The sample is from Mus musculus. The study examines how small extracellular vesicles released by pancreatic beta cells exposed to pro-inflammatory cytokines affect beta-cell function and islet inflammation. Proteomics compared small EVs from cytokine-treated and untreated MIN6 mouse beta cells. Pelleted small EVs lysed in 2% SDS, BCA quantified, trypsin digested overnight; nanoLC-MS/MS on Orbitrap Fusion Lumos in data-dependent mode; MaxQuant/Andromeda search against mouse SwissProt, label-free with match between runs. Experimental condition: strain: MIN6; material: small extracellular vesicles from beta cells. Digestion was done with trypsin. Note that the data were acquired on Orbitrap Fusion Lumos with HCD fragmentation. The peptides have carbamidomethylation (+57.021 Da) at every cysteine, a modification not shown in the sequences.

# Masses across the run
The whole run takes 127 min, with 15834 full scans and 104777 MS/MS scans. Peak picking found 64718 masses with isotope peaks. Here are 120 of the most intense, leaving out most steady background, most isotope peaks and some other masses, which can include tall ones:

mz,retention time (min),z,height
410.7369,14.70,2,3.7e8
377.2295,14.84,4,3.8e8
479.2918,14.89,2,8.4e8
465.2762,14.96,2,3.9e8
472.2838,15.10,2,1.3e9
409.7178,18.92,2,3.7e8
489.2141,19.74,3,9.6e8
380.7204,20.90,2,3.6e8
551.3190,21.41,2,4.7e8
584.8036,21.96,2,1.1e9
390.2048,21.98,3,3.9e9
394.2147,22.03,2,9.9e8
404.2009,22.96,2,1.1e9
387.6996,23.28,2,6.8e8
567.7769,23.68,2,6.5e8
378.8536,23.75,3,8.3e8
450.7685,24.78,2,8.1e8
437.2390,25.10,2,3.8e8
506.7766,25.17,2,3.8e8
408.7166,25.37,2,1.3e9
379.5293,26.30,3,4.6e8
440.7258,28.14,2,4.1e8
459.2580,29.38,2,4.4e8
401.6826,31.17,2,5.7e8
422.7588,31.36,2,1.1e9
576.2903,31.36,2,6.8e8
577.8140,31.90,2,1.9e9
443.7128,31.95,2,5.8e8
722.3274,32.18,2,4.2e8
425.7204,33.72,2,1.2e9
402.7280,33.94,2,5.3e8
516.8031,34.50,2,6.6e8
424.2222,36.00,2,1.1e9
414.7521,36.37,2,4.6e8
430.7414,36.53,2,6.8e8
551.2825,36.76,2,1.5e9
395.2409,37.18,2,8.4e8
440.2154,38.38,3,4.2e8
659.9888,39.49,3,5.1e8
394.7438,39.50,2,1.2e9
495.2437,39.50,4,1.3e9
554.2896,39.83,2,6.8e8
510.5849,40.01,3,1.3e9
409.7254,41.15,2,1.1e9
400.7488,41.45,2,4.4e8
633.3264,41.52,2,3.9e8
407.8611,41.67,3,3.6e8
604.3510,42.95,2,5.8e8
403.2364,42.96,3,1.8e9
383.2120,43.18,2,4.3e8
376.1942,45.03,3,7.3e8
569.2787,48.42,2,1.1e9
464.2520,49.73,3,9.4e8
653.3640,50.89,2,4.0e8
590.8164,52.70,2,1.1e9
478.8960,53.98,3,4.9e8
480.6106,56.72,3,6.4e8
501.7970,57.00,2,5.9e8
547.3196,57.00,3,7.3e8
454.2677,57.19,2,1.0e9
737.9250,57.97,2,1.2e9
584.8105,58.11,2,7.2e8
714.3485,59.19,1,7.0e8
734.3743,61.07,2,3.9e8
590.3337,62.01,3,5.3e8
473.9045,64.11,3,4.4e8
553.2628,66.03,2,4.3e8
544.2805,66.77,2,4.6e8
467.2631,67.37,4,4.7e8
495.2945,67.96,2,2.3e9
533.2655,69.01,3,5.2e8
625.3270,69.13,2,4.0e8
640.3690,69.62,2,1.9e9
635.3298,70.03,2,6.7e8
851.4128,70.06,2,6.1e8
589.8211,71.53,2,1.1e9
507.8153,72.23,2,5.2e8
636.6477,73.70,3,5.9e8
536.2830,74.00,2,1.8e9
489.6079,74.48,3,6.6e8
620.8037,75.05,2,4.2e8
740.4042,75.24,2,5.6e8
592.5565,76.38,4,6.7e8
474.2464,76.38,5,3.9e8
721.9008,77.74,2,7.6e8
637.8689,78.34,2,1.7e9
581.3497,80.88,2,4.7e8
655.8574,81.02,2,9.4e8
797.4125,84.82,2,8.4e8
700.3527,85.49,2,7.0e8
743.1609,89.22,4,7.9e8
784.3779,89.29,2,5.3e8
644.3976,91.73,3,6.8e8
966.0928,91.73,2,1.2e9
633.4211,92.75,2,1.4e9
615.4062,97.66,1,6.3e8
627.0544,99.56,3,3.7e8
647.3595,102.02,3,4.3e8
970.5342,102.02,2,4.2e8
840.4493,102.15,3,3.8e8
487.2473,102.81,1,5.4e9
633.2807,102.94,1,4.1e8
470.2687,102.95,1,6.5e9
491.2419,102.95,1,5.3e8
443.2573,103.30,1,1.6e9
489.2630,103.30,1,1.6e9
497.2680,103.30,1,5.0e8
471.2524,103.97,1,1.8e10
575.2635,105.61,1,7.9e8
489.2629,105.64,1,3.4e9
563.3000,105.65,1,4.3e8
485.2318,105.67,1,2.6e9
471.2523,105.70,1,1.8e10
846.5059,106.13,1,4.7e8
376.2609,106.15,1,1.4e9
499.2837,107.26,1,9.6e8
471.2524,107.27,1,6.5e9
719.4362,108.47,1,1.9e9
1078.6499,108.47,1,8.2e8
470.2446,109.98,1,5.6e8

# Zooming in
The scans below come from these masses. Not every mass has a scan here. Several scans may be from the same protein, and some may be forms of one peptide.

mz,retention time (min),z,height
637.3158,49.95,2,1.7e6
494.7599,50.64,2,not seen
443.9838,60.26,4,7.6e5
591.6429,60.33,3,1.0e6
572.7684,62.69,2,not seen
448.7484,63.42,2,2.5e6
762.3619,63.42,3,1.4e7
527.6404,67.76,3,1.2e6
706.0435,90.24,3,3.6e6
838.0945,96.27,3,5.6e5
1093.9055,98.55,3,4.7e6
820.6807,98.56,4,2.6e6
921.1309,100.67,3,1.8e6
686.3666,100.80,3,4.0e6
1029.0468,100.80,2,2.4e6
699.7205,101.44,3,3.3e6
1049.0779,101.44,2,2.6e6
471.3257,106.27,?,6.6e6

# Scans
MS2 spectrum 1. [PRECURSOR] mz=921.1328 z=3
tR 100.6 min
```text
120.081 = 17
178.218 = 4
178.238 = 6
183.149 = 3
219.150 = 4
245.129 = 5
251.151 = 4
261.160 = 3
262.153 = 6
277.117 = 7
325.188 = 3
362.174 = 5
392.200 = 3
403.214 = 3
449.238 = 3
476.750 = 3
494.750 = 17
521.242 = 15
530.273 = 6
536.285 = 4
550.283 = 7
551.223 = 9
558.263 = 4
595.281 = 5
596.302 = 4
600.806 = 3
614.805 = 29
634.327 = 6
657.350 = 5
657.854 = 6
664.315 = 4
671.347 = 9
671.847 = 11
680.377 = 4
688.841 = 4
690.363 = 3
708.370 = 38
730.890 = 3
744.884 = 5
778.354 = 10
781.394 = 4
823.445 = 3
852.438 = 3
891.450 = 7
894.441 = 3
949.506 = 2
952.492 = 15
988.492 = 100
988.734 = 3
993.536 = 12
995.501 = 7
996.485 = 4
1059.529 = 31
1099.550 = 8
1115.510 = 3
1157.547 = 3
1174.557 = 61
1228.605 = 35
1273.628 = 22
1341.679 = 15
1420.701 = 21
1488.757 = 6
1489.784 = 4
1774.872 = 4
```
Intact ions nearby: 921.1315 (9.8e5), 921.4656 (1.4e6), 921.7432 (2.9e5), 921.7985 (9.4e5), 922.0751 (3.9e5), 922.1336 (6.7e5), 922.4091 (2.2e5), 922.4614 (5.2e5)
Assignments:
262.153,y2 +SR
551.223,y4 +CE
664.315,y5 +I
778.354,y6 +N
988.492,y8 +PL
494.750,y8 2+
1059.529,y9 +A
530.273,y9 2+
1174.557,y10 +D
1273.628,y11 +V
1420.701,y12 +F
251.151,b2 +IH
595.281,b6
708.370,b7 +L
403.214,b8 2+ +P
952.492,b9 +F
476.750,b9 2+
1099.550,b10 +F
550.283,b10 2+
1228.605,b11 +E
614.805,b11 2+
1341.679,b12 +I
671.347,b12 2+
1488.757,b13 +F
744.884,b13 2+
245.129,y2-NH3
690.363,b7-H2O
680.377,a7
261.160,int. IF
277.117,int. FE
325.188,int. PLN
362.174,int. FVD
392.200,int. PFF
521.242,int. PFFE
634.327,int. PFFEI
781.394,int. PFFEIF
120.081,immonium F
671.847,b12 2+ M+1
Potential peptides:
1) IHESAGLPFFEIFVDAPLNICESR [very strong]

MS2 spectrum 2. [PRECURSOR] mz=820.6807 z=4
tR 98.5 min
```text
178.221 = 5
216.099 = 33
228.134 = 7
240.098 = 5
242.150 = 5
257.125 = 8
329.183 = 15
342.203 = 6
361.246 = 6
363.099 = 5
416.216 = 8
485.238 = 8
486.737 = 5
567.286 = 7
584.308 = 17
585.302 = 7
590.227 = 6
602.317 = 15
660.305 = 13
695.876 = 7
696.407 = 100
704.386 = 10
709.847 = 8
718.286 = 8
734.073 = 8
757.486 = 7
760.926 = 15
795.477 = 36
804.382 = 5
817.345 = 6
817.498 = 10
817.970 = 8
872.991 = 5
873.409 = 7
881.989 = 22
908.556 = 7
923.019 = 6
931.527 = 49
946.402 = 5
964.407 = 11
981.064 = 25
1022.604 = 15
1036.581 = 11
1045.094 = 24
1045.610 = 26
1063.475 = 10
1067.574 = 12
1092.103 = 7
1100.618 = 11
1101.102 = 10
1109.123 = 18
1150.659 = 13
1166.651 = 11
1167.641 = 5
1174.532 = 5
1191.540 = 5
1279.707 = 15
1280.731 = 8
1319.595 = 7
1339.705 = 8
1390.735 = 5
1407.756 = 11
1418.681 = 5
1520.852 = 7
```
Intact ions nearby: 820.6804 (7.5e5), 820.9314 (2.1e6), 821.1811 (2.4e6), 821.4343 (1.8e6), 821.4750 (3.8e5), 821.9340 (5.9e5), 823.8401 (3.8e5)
Assignments:
361.246,y3 +TIK
696.407,y6 +PHT
795.477,y7 +V
908.556,y8 +I
1022.604,y9 +N
1150.659,y10 +Q
1279.707,y11 +E
1407.756,y12 +Q
704.386,y12 2+
1520.852,y13 +L
760.926,y13 2+
881.989,y15 2+ +EL
931.527,y16 2+ +V
981.064,y17 2+ +V
1045.094,y18 2+ +Q
1109.123,y19 2+ +Q
1339.705,y23 2+
216.099,b2 +TN
329.183,b3 +L
416.216,b4 +S
602.317,b6 +SV
804.382,b8 +SD
964.407,b9 +C
1063.475,b10 +V
1191.540,b11 +Q
1319.595,b12 +Q
1418.681,b13 +V
1390.735,y12-NH3
695.876,y12-NH3 2+
872.991,y15-H2O 2+
923.019,y16-NH3 2+
1036.581,y18-NH3 2+
1100.618,y19-NH3 2+
485.238,b5-H2O
584.308,b6-H2O
946.402,b9-H2O
228.134,int. NL
242.150,int. LQ
257.125,int. QQ
342.203,int. VEL
363.099,int. SDC
Potential peptides:
1) TNLSSVSDCVQQVVELLQEQNIVPHTTIK [very strong]

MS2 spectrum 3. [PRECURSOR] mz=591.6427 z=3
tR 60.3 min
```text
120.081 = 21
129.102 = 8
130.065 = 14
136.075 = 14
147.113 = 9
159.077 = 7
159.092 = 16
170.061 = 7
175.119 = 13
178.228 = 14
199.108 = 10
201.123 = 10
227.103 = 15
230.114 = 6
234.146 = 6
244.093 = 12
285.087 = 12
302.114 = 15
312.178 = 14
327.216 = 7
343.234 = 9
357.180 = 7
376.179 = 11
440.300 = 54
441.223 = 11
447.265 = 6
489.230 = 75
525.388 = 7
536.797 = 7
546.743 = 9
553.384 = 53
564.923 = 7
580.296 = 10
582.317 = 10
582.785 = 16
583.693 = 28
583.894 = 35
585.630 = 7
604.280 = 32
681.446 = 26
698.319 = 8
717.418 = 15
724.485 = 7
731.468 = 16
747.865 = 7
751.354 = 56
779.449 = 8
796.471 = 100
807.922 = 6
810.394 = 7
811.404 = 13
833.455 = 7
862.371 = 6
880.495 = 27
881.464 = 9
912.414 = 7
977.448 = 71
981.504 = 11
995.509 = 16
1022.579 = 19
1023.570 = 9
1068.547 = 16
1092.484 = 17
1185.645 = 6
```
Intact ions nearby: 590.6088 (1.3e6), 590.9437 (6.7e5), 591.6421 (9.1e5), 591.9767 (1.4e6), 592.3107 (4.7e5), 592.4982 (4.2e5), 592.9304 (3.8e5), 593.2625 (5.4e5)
Assignments:
175.119,y1 +R
312.178,y2 +H
441.223,y3 +E
604.280,y4 +Y
751.354,y5 +F
376.179,y5 2+
977.448,y7 +PE
489.230,y7 2+
1092.484,y8 +D
546.743,y8 2+
327.216,b3 +RVA
440.300,b4 +L
553.384,b5 +L
681.446,b6 +Q
796.471,b7 +D
447.265,b8 2+ +P
1022.579,b9 +E
120.081,b2-NH3 2+
779.449,b7-NH3
525.388,a5
585.630,precursor-H2O 3+
199.108,int. PE-CO
227.103,int. PE
244.093,int. QD
357.180,int. LQD
136.075,immonium Y
Potential peptides:
1) RVALLQDPEFYEHR [very strong]

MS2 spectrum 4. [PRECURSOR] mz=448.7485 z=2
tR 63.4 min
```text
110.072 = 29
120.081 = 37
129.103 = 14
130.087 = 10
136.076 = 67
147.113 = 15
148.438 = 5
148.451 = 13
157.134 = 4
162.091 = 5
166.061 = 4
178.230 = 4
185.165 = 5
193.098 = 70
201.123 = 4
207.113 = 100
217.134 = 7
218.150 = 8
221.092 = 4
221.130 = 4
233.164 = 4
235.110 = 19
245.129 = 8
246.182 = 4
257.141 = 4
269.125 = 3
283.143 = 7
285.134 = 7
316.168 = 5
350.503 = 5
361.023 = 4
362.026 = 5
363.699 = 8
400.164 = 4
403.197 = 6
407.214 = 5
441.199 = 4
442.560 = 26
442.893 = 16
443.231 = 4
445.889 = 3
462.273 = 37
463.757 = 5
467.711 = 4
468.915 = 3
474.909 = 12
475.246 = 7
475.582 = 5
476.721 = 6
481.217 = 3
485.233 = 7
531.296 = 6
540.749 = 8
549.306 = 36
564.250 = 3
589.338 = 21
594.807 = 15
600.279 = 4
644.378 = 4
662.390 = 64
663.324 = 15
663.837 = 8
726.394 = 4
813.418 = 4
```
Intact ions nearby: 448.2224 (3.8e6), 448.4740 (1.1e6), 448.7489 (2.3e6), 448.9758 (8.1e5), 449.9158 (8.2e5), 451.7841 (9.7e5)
Assignments:
147.113,y1 +K
218.150,y2 +A
462.273,y4 +PF
549.306,y5 +S
662.390,y6 +I
235.110,b2 +SF
129.103,y1-H2O
130.087,y1-NH3
201.123,y2-NH3
531.296,y5-H2O
644.378,y6-H2O
207.113,a2
217.134,int. PF-CO
245.129,int. PF
316.168,int. PFA
403.197,int. SPFA
120.081,immonium F
Potential peptides:
1) SFISPFAK [very strong]

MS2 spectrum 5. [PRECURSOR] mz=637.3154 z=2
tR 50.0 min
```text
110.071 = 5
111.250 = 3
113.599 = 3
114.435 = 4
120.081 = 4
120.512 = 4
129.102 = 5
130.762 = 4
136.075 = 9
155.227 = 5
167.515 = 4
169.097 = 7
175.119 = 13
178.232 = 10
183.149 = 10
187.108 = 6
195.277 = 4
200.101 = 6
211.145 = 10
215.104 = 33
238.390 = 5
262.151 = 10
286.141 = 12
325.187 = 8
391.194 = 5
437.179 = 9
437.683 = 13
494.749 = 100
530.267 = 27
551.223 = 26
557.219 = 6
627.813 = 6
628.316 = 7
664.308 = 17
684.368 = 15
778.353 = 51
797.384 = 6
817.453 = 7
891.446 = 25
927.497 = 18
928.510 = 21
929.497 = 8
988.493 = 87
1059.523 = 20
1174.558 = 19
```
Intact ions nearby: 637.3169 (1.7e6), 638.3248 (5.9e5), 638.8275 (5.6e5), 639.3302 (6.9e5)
Relative to scan 1, this peptide measures about 1487.76 Da lighter. Recurring here: that scan's y4, y5, y6, y8, y8 2+, y9, y9 2+ and y10.
Assignments:
175.119,y1 +R
262.151,y2 +S
391.194,y3 +E
551.223,y4 +C
664.308,y5 +I
778.353,y6 +N
891.446,y7 +L
988.493,y8 +P
494.749,y8 2+
1059.523,y9 +A
530.267,y9 2+
1174.558,y10 +D
215.104,b2 +VD
286.141,b3 +A
187.108,a2
628.316,precursor-H2O 2+
169.097,int. AP
183.149,int. PL-CO
211.145,int. PL
325.187,int. PLN
Potential peptides:
1) VDAPLNICESR [very strong]

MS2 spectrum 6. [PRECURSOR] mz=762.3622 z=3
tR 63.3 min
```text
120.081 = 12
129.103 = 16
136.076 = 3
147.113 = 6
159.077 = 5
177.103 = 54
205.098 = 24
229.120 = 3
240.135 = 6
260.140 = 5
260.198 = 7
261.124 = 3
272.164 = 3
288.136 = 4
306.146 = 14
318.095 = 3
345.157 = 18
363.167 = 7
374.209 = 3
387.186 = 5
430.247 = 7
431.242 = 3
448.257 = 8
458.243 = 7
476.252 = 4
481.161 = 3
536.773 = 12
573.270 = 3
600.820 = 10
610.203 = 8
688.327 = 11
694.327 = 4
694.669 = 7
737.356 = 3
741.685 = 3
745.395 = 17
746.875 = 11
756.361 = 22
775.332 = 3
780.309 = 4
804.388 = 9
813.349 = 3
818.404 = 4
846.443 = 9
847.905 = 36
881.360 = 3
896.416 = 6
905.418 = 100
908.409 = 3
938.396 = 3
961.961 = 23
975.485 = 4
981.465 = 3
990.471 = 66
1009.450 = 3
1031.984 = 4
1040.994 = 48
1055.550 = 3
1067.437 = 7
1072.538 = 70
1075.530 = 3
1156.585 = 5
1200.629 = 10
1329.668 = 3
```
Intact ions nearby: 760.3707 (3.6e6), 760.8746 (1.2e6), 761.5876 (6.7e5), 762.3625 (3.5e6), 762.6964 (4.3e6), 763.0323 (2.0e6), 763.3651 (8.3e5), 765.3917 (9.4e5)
Assignments:
147.113,y1 +K
260.198,y2 +L
745.395,y6
846.443,y7 +T
975.485,y8 +E
1072.538,y9 +P
536.773,y9 2+
1200.629,y10 +K
600.820,y10 2+
1329.668,y11 +E
746.875,y12 2+ +Y
804.388,y13 2+ +D
847.905,y14 2+ +S
905.418,y15 2+ +D
961.961,y16 2+ +I
990.471,y17 2+ +G
1040.994,y18 2+ +T
205.098,b2 +GF
306.146,b3 +T
363.167,b4 +G
476.252,b5 +I
129.103,y1-H2O
896.416,y15-H2O 2+
981.465,y17-H2O 2+
1031.984,y18-H2O 2+
288.136,b3-H2O
345.157,b4-H2O
458.243,b5-H2O
573.270,b6-H2O
775.332,b8-H2O
938.396,b9-H2O
1067.437,b10-H2O
177.103,a2
448.257,a5
756.361,precursor-H2O 3+
159.077,int. TG
229.120,int. ID
272.164,int. TGI
318.095,int. DSD
387.186,int. TGID
481.161,int. DSDY
120.081,immonium F
136.076,immonium Y
Potential peptides:
1) GFTGIDSDYEKPETPECVLK [very strong]

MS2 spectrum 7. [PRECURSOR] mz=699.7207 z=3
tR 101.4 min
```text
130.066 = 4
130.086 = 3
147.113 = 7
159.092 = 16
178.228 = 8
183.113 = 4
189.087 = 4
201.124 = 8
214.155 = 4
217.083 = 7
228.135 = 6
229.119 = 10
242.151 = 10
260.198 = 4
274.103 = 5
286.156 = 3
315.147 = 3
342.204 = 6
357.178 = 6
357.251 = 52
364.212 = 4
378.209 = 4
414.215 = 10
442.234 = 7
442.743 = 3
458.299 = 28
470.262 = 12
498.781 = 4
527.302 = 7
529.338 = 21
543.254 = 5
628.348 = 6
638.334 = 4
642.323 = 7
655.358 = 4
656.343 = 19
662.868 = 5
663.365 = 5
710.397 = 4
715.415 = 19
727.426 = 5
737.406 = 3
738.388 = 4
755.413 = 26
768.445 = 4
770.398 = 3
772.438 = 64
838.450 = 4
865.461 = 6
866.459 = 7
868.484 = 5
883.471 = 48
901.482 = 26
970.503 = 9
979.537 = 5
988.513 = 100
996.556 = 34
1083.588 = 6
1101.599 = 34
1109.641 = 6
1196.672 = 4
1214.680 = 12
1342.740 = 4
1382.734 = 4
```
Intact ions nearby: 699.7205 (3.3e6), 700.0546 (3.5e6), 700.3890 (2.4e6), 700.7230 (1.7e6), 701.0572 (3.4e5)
Assignments:
147.113,y1 +K
260.198,y2 +L
357.251,y3 +P
458.299,y4 +T
529.338,y5 +A
715.415,y6 +W
772.438,y7 +G
901.482,y8 +E
988.513,y9 +S
1101.599,y10 +L
1214.680,y11 +I
1342.740,y12 +Q
229.119,b2 +LD
342.204,b3 +L
470.262,b4 +Q
656.343,b5 +W
755.413,b6 +V
883.471,b7 +Q
996.556,b8 +I
1109.641,b9 +L
1196.672,b10 +S
1382.734,b12 +EG
130.086,y1-NH3
378.209,y7-NH3 2+
970.503,y9-H2O
1083.588,y10-H2O
662.868,y12-H2O 2+
663.365,y12-NH3 2+
638.334,b5-H2O
737.406,b6-H2O
738.388,b6-NH3
865.461,b7-H2O
979.537,b8-NH3
201.124,a2
628.348,a5
189.087,int. SE-CO
214.155,int. LQ-CO
217.083,int. SE
228.135,int. VQ
242.151,int. LQ
274.103,int. SEG
286.156,int. WV
315.147,int. QW
357.178,int. DLQ
414.215,int. QWV
527.302,int. LQWV
543.254,int. DLQW
159.092,immonium W
Potential peptides:
1) LDLQWVQILSEGWATPLK [very strong]

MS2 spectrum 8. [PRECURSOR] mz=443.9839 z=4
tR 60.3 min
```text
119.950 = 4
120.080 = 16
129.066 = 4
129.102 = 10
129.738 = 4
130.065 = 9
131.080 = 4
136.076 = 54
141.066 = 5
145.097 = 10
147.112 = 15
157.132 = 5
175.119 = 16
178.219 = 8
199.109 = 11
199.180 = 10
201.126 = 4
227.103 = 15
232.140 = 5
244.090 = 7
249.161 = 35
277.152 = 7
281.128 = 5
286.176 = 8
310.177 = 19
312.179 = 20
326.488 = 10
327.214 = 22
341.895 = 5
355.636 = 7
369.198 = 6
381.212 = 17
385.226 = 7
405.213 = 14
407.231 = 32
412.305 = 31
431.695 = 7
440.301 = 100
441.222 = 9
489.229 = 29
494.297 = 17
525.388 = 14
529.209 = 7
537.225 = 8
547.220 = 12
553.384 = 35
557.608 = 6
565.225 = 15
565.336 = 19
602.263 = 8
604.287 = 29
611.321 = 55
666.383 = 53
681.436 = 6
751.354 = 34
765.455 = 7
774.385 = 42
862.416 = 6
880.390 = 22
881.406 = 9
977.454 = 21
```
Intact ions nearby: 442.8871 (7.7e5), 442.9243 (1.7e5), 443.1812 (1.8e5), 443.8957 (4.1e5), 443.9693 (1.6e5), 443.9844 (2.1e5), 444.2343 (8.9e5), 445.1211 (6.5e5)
Same neutral mass as scan 3, at another charge and at about the same time. The peaks in common include that scan's b6, y1, y2, y3, y4, y5, y7 and y7 2+.
Assignments:
175.119,y1 +R
312.179,y2 +H
441.222,y3 +E
604.287,y4 +Y
751.354,y5 +F
880.390,y6 +E
977.454,y7 +P
489.229,y7 2+
326.488,y7 3+
327.214,b3 +RVA
440.301,b4 +L
553.384,b5 +L
681.436,b6 +Q
431.695,y6-H2O 2+
602.263,y9-NH3 2+
120.080,b2-NH3 2+
412.305,a4
525.388,a5
199.109,int. PE-CO
227.103,int. PE
136.076,immonium Y
Potential peptides:
1) RVALLQDPEFYEHR [very strong]
Probably mixed in: GGASEYVTALAYK (3+, m/z 443.90): y1 147.112, y2 310.177, y3 381.212, y4 494.297, b6 565.225, y5 565.336, y6 666.383, y7 765.455

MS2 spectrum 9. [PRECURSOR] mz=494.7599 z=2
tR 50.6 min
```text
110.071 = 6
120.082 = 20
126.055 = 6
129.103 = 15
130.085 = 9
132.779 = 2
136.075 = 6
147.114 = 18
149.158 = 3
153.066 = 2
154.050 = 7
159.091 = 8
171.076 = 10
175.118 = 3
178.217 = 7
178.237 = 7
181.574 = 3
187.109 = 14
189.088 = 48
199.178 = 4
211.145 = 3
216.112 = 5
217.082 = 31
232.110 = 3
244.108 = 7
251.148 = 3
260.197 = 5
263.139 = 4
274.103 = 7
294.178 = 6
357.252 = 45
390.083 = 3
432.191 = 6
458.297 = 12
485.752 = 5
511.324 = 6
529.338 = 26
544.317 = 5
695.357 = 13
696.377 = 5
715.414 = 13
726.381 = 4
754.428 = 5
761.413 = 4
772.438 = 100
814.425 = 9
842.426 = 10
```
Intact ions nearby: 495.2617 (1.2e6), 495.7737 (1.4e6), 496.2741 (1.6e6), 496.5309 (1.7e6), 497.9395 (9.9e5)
Against scan 7, this peptide measures about 1108.64 Da lighter. Shared peaks include that scan's y1, y2, y3, y4, y5, y6 and y7. Moved by the same mass: scan 7's b12 to 274.103 (b3 here).
Assignments:
147.114,y1 +K
260.197,y2 +L
357.252,y3 +P
458.297,y4 +T
529.338,y5 +A
715.414,y6 +W
772.438,y7 +G
217.082,b2 +SE
274.103,b3 +G
129.103,y1-H2O
130.085,y1-NH3
511.324,y5-H2O
754.428,y7-H2O
189.088,a2
485.752,precursor-H2O 2+
211.145,int. PL
216.112,int. GW-CO
244.108,int. GW
159.091,immonium W
Potential peptides:
1) SEGWATPLK [very strong]

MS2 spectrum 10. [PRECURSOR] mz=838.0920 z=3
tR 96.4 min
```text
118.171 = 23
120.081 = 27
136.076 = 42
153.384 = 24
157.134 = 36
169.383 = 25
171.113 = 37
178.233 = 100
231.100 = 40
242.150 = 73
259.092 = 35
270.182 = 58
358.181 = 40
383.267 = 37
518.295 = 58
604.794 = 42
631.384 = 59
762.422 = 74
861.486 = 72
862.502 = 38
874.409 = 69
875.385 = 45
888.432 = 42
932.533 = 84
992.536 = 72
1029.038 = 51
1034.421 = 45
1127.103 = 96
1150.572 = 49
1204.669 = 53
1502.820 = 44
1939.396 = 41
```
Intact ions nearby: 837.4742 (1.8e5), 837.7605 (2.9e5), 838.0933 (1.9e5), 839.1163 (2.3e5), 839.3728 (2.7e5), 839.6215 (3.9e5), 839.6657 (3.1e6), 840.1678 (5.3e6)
Assignments:
518.295,y4
631.384,y5 +I
762.422,y6 +M
861.486,y7 +V
932.533,y8 +A
259.092,b2 +EE
231.100,a2
Potential peptides:
1) EEPVTMTHPGTGDIIAVMITELR as its M+2 isotope [strong]

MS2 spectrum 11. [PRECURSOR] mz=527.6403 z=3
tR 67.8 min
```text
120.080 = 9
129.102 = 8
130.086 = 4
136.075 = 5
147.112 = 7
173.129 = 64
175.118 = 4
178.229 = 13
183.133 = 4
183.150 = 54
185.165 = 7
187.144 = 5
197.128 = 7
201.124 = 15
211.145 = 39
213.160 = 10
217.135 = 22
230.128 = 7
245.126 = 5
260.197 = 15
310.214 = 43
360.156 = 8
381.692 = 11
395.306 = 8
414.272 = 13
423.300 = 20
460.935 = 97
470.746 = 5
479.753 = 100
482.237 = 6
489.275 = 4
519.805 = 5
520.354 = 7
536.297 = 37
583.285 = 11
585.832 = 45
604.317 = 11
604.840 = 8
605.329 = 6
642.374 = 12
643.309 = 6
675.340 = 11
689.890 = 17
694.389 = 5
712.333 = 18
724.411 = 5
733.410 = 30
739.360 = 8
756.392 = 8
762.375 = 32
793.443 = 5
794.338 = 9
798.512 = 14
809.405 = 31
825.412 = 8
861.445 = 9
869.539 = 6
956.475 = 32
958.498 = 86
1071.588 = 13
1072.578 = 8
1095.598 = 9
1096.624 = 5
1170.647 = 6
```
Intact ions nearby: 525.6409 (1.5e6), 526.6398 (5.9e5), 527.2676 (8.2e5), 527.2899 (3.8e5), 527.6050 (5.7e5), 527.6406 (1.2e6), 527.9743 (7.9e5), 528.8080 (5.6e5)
Assignments:
175.118,y1 +R
489.275,y4 +DKA
675.340,y6 +AD
762.375,y7 +S
381.692,y7 2+
861.445,y8 +V
958.498,y9 +P
479.753,y9 2+
1071.588,y10 +L
536.297,y10 2+
1170.647,y11 +V
585.832,y11 2+
642.374,y12 2+ +I
460.935,y13 3+ +P
201.124,b2 +SI
470.746,y9-H2O 2+
173.129,a2
310.214,int. PIV
423.300,int. IPIV
520.354,int. PIVLP
Potential peptides:
1) SIPIVLPVSADDKAR [very strong]

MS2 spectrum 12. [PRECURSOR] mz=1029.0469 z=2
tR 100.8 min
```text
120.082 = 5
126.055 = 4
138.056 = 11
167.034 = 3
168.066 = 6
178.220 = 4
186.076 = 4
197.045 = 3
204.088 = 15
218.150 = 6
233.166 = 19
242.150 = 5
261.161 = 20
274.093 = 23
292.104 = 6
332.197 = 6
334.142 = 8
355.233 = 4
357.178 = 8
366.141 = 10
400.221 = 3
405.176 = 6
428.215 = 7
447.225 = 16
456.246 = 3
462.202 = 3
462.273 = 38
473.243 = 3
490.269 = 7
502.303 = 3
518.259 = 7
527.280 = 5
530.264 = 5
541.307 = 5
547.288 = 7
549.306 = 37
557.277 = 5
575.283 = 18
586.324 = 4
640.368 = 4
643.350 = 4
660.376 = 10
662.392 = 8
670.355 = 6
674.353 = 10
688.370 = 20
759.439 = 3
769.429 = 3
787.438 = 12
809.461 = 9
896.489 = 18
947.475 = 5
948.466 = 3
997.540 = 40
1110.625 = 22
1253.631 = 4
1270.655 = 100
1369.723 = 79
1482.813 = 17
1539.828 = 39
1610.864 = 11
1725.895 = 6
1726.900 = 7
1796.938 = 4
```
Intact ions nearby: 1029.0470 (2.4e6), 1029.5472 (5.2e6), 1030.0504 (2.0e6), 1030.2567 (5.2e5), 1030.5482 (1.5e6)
Relative to scan 4, this peptide measures about 1160.60 Da heavier. The peaks in common include scan 4's y2, y4, y5 and y6.
Assignments:
218.150,y2 +AK
462.273,y4 +PF
549.306,y5 +S
662.392,y6 +I
809.461,y7 +F
896.489,y8 +S
997.540,y9 +T
1110.625,y10 +I
1270.655,y11 +C
1369.723,y12 +V
1482.813,y13 +L
1539.828,y14 +G
1610.864,y15 +A
1725.895,y16 +D
1796.938,y17 +A
261.161,b2 +LF
332.197,b3 +A
447.225,b4 +D
518.259,b5 +A
575.283,b6 +G
688.370,b7 +L
787.438,b8 +V
947.475,b9 +C
490.269,y9-H2O 2+
1253.631,y11-NH3
557.277,b6-H2O
670.355,b7-H2O
769.429,b8-H2O
233.166,a2
547.288,a6
660.376,a7
759.439,a8
242.150,int. AGL
334.142,int. FAD
357.178,int. DAGL
405.176,int. FADA
462.202,int. CITS
120.082,immonium F
1726.900,y16 M+1
Potential peptides:
1) LFADAGLVCITSFISPFAK [very strong]

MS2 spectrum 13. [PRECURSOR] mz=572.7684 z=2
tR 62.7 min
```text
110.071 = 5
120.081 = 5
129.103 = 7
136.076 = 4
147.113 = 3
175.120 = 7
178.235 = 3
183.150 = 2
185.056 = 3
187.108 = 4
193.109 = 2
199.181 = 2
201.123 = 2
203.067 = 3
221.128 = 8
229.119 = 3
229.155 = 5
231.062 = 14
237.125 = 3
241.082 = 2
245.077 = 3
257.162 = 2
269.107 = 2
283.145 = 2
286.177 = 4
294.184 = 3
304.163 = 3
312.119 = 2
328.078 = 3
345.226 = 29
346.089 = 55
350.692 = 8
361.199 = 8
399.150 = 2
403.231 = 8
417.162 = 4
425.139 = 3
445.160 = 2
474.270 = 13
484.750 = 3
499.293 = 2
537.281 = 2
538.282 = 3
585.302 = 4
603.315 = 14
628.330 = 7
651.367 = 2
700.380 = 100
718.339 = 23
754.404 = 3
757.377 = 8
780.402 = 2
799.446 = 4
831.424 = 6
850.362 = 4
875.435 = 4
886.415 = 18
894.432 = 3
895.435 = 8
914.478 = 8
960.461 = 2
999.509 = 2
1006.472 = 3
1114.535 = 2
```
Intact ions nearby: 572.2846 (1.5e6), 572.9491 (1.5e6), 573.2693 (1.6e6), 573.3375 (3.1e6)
Assignments:
175.120,y1 +R
361.199,y2 +W
700.380,y5 +PLE
350.692,y5 2+
799.446,y6 +V
914.478,y7 +D
231.062,b2 +DD
346.089,b3 +D
445.160,b4 +V
328.078,b3-H2O
203.067,a2
417.162,a4
Potential peptides:
1) DDDVPLEWR [very strong]
Probably mixed in: KQELEEELDEAVER (3+, m/z 572.95): b2 257.162, y2 304.163, y3 403.231, y4 474.270, y5 603.315, b5 628.330, y6 718.339, b6 757.377, y7 831.424, b7 886.415, y8 960.461, b8 999.509, b9 1114.535

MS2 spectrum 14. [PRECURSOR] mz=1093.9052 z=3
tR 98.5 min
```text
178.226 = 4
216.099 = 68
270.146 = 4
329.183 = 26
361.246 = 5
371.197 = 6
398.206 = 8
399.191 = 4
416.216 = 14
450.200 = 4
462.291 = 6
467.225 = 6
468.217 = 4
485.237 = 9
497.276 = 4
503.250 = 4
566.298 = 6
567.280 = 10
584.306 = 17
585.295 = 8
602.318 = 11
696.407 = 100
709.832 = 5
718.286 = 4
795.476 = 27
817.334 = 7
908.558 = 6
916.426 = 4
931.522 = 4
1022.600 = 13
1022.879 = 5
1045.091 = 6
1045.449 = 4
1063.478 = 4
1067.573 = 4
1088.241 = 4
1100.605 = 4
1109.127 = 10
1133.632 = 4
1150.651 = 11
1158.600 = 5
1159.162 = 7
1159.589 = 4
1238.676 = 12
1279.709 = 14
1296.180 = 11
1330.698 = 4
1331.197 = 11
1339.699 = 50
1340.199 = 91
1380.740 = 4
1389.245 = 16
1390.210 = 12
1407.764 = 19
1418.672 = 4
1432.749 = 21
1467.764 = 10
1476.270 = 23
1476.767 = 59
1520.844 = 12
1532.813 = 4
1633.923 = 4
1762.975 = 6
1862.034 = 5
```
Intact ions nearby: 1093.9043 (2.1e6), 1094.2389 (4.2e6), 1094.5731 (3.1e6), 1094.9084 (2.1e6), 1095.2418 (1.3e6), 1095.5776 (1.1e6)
Same neutral mass as scan 2, in a different charge state and at about the same time. Recurring here: that scan's y10, y11, y12, y13, y16 2+, y18 2+, y19 2+ and y23 2+.
Assignments:
361.246,y3 +TIK
462.291,y4 +T
696.407,y6 +PH
795.476,y7 +V
908.558,y8 +I
1022.600,y9 +N
1150.651,y10 +Q
1279.709,y11 +E
1407.764,y12 +Q
1520.844,y13 +L
1633.923,y14 +L
1762.975,y15 +E
1862.034,y16 +V
931.522,y16 2+
1045.091,y18 2+ +QV
1109.127,y19 2+ +Q
1238.676,y21 2+ +CV
1296.180,y22 2+ +D
1339.699,y23 2+ +S
1389.245,y24 2+ +V
1432.749,y25 2+ +S
1476.270,y26 2+ +S
1532.813,y27 2+ +L
216.099,b2 +TN
329.183,b3 +L
416.216,b4 +S
503.250,b5 +S
602.318,b6 +V
1063.478,b10
1418.672,b13 +QQV
1133.632,y10-NH3
1100.605,y19-NH3 2+
1330.698,y23-H2O 2+
1331.197,y23-NH3 2+
1380.740,y24-NH3 2+
1467.764,y26-NH3 2+
398.206,b4-H2O
399.191,b4-NH3
485.237,b5-H2O
584.306,b6-H2O
585.295,b6-NH3
1088.241,precursor-NH3 3+
371.197,int. LQE
1340.199,y23 2+ M+1
1476.767,y26 2+ M+1
Potential peptides:
1) TNLSSVSDCVQQVVELLQEQNIVPHTTIK [very strong]

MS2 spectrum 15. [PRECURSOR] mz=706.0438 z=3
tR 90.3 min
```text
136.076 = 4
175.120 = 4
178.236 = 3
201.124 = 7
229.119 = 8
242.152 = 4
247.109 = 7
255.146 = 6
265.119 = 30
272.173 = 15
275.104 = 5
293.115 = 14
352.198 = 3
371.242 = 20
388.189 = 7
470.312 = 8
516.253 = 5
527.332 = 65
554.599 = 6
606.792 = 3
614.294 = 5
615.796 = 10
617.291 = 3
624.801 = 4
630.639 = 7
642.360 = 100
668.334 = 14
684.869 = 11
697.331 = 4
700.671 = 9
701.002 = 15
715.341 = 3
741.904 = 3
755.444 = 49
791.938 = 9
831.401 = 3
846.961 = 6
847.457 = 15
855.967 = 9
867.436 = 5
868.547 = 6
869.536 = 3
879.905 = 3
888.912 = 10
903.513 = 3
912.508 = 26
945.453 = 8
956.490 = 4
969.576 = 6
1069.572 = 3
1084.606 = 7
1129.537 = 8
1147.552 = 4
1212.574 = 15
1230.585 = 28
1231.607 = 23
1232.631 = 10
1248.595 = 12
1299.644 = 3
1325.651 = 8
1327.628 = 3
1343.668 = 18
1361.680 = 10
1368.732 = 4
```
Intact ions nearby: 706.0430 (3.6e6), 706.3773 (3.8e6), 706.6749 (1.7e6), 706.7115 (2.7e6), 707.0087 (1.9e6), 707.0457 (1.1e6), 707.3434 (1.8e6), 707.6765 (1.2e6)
Assignments:
175.120,y1 +R
272.173,y2 +P
371.242,y3 +V
470.312,y4 +V
527.332,y5 +G
642.360,y6 +D
755.444,y7 +L
969.576,y9 +TL
1084.606,y10 +D
1368.732,y12 +HF
684.869,y12 2+
791.938,y14 2+ +TL
855.967,y15 2+ +Q
912.508,y16 2+ +L
293.115,b2 +EY
1147.552,b9
1248.595,b10 +T
624.801,b10 2+
1361.680,b11 +L
255.146,y2-NH3
846.961,y15-H2O 2+
847.457,y15-NH3 2+
275.104,b2-H2O
388.189,b3-H2O
516.253,b4-H2O
617.291,b5-H2O
867.436,b7-H2O
1129.537,b9-H2O
1230.585,b10-H2O
615.796,b10-H2O 2+
1343.668,b11-H2O
265.119,a2
201.124,int. LD-CO
229.119,int. LD
242.152,int. LQ
352.198,int. TLH
136.076,immonium Y
Potential peptides:
1) EYLQTLHFDTLLDGVVPR [very strong]

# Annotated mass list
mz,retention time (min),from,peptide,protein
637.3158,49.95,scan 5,VDAPLNICESR,Papss2
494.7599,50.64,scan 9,SEGWATPLK,Papss2
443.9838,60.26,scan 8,RVALLQDPEFYEHR,Papss2
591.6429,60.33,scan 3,RVALLQDPEFYEHR,Papss2
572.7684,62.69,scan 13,DDDVPLEWR,Papss2
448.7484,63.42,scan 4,SFISPFAK,Papss2
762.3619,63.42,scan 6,GFTGIDSDYEKPETPECVLK,Papss2
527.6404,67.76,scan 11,SIPIVLPVSADDKAR,Papss2
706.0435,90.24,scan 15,EYLQTLHFDTLLDGVVPR,Papss2
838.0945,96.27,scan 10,EEPVTMTHPGTGDIIAVMITELR as its M+2 isotope,Rnf130
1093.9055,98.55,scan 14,TNLSSVSDCVQQVVELLQEQNIVPHTTIK,Papss2
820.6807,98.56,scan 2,TNLSSVSDCVQQVVELLQEQNIVPHTTIK,Papss2
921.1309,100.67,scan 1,IHESAGLPFFEIFVDAPLNICESR,Papss2
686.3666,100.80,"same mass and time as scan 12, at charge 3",LFADAGLVCITSFISPFAK,Papss2
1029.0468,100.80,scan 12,LFADAGLVCITSFISPFAK,Papss2
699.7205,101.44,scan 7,LDLQWVQILSEGWATPLK,Papss2
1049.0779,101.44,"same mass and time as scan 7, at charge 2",LDLQWVQILSEGWATPLK,Papss2
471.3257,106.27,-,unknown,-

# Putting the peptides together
- Scans 1, 2, 3, 4, 5, 6, 7, 8, 9, 11, 12, 13, 14 and 15: 12 peptides of Bifunctional 3'-phosphoadenosine 5'-phosphosulfate synthase 2 (Papss2, O88428). These scans cover residues 110-128, 136-159, 175-223, 253-270, 277-294, 301-315, 330-343 and 456-464 of its 621 residues.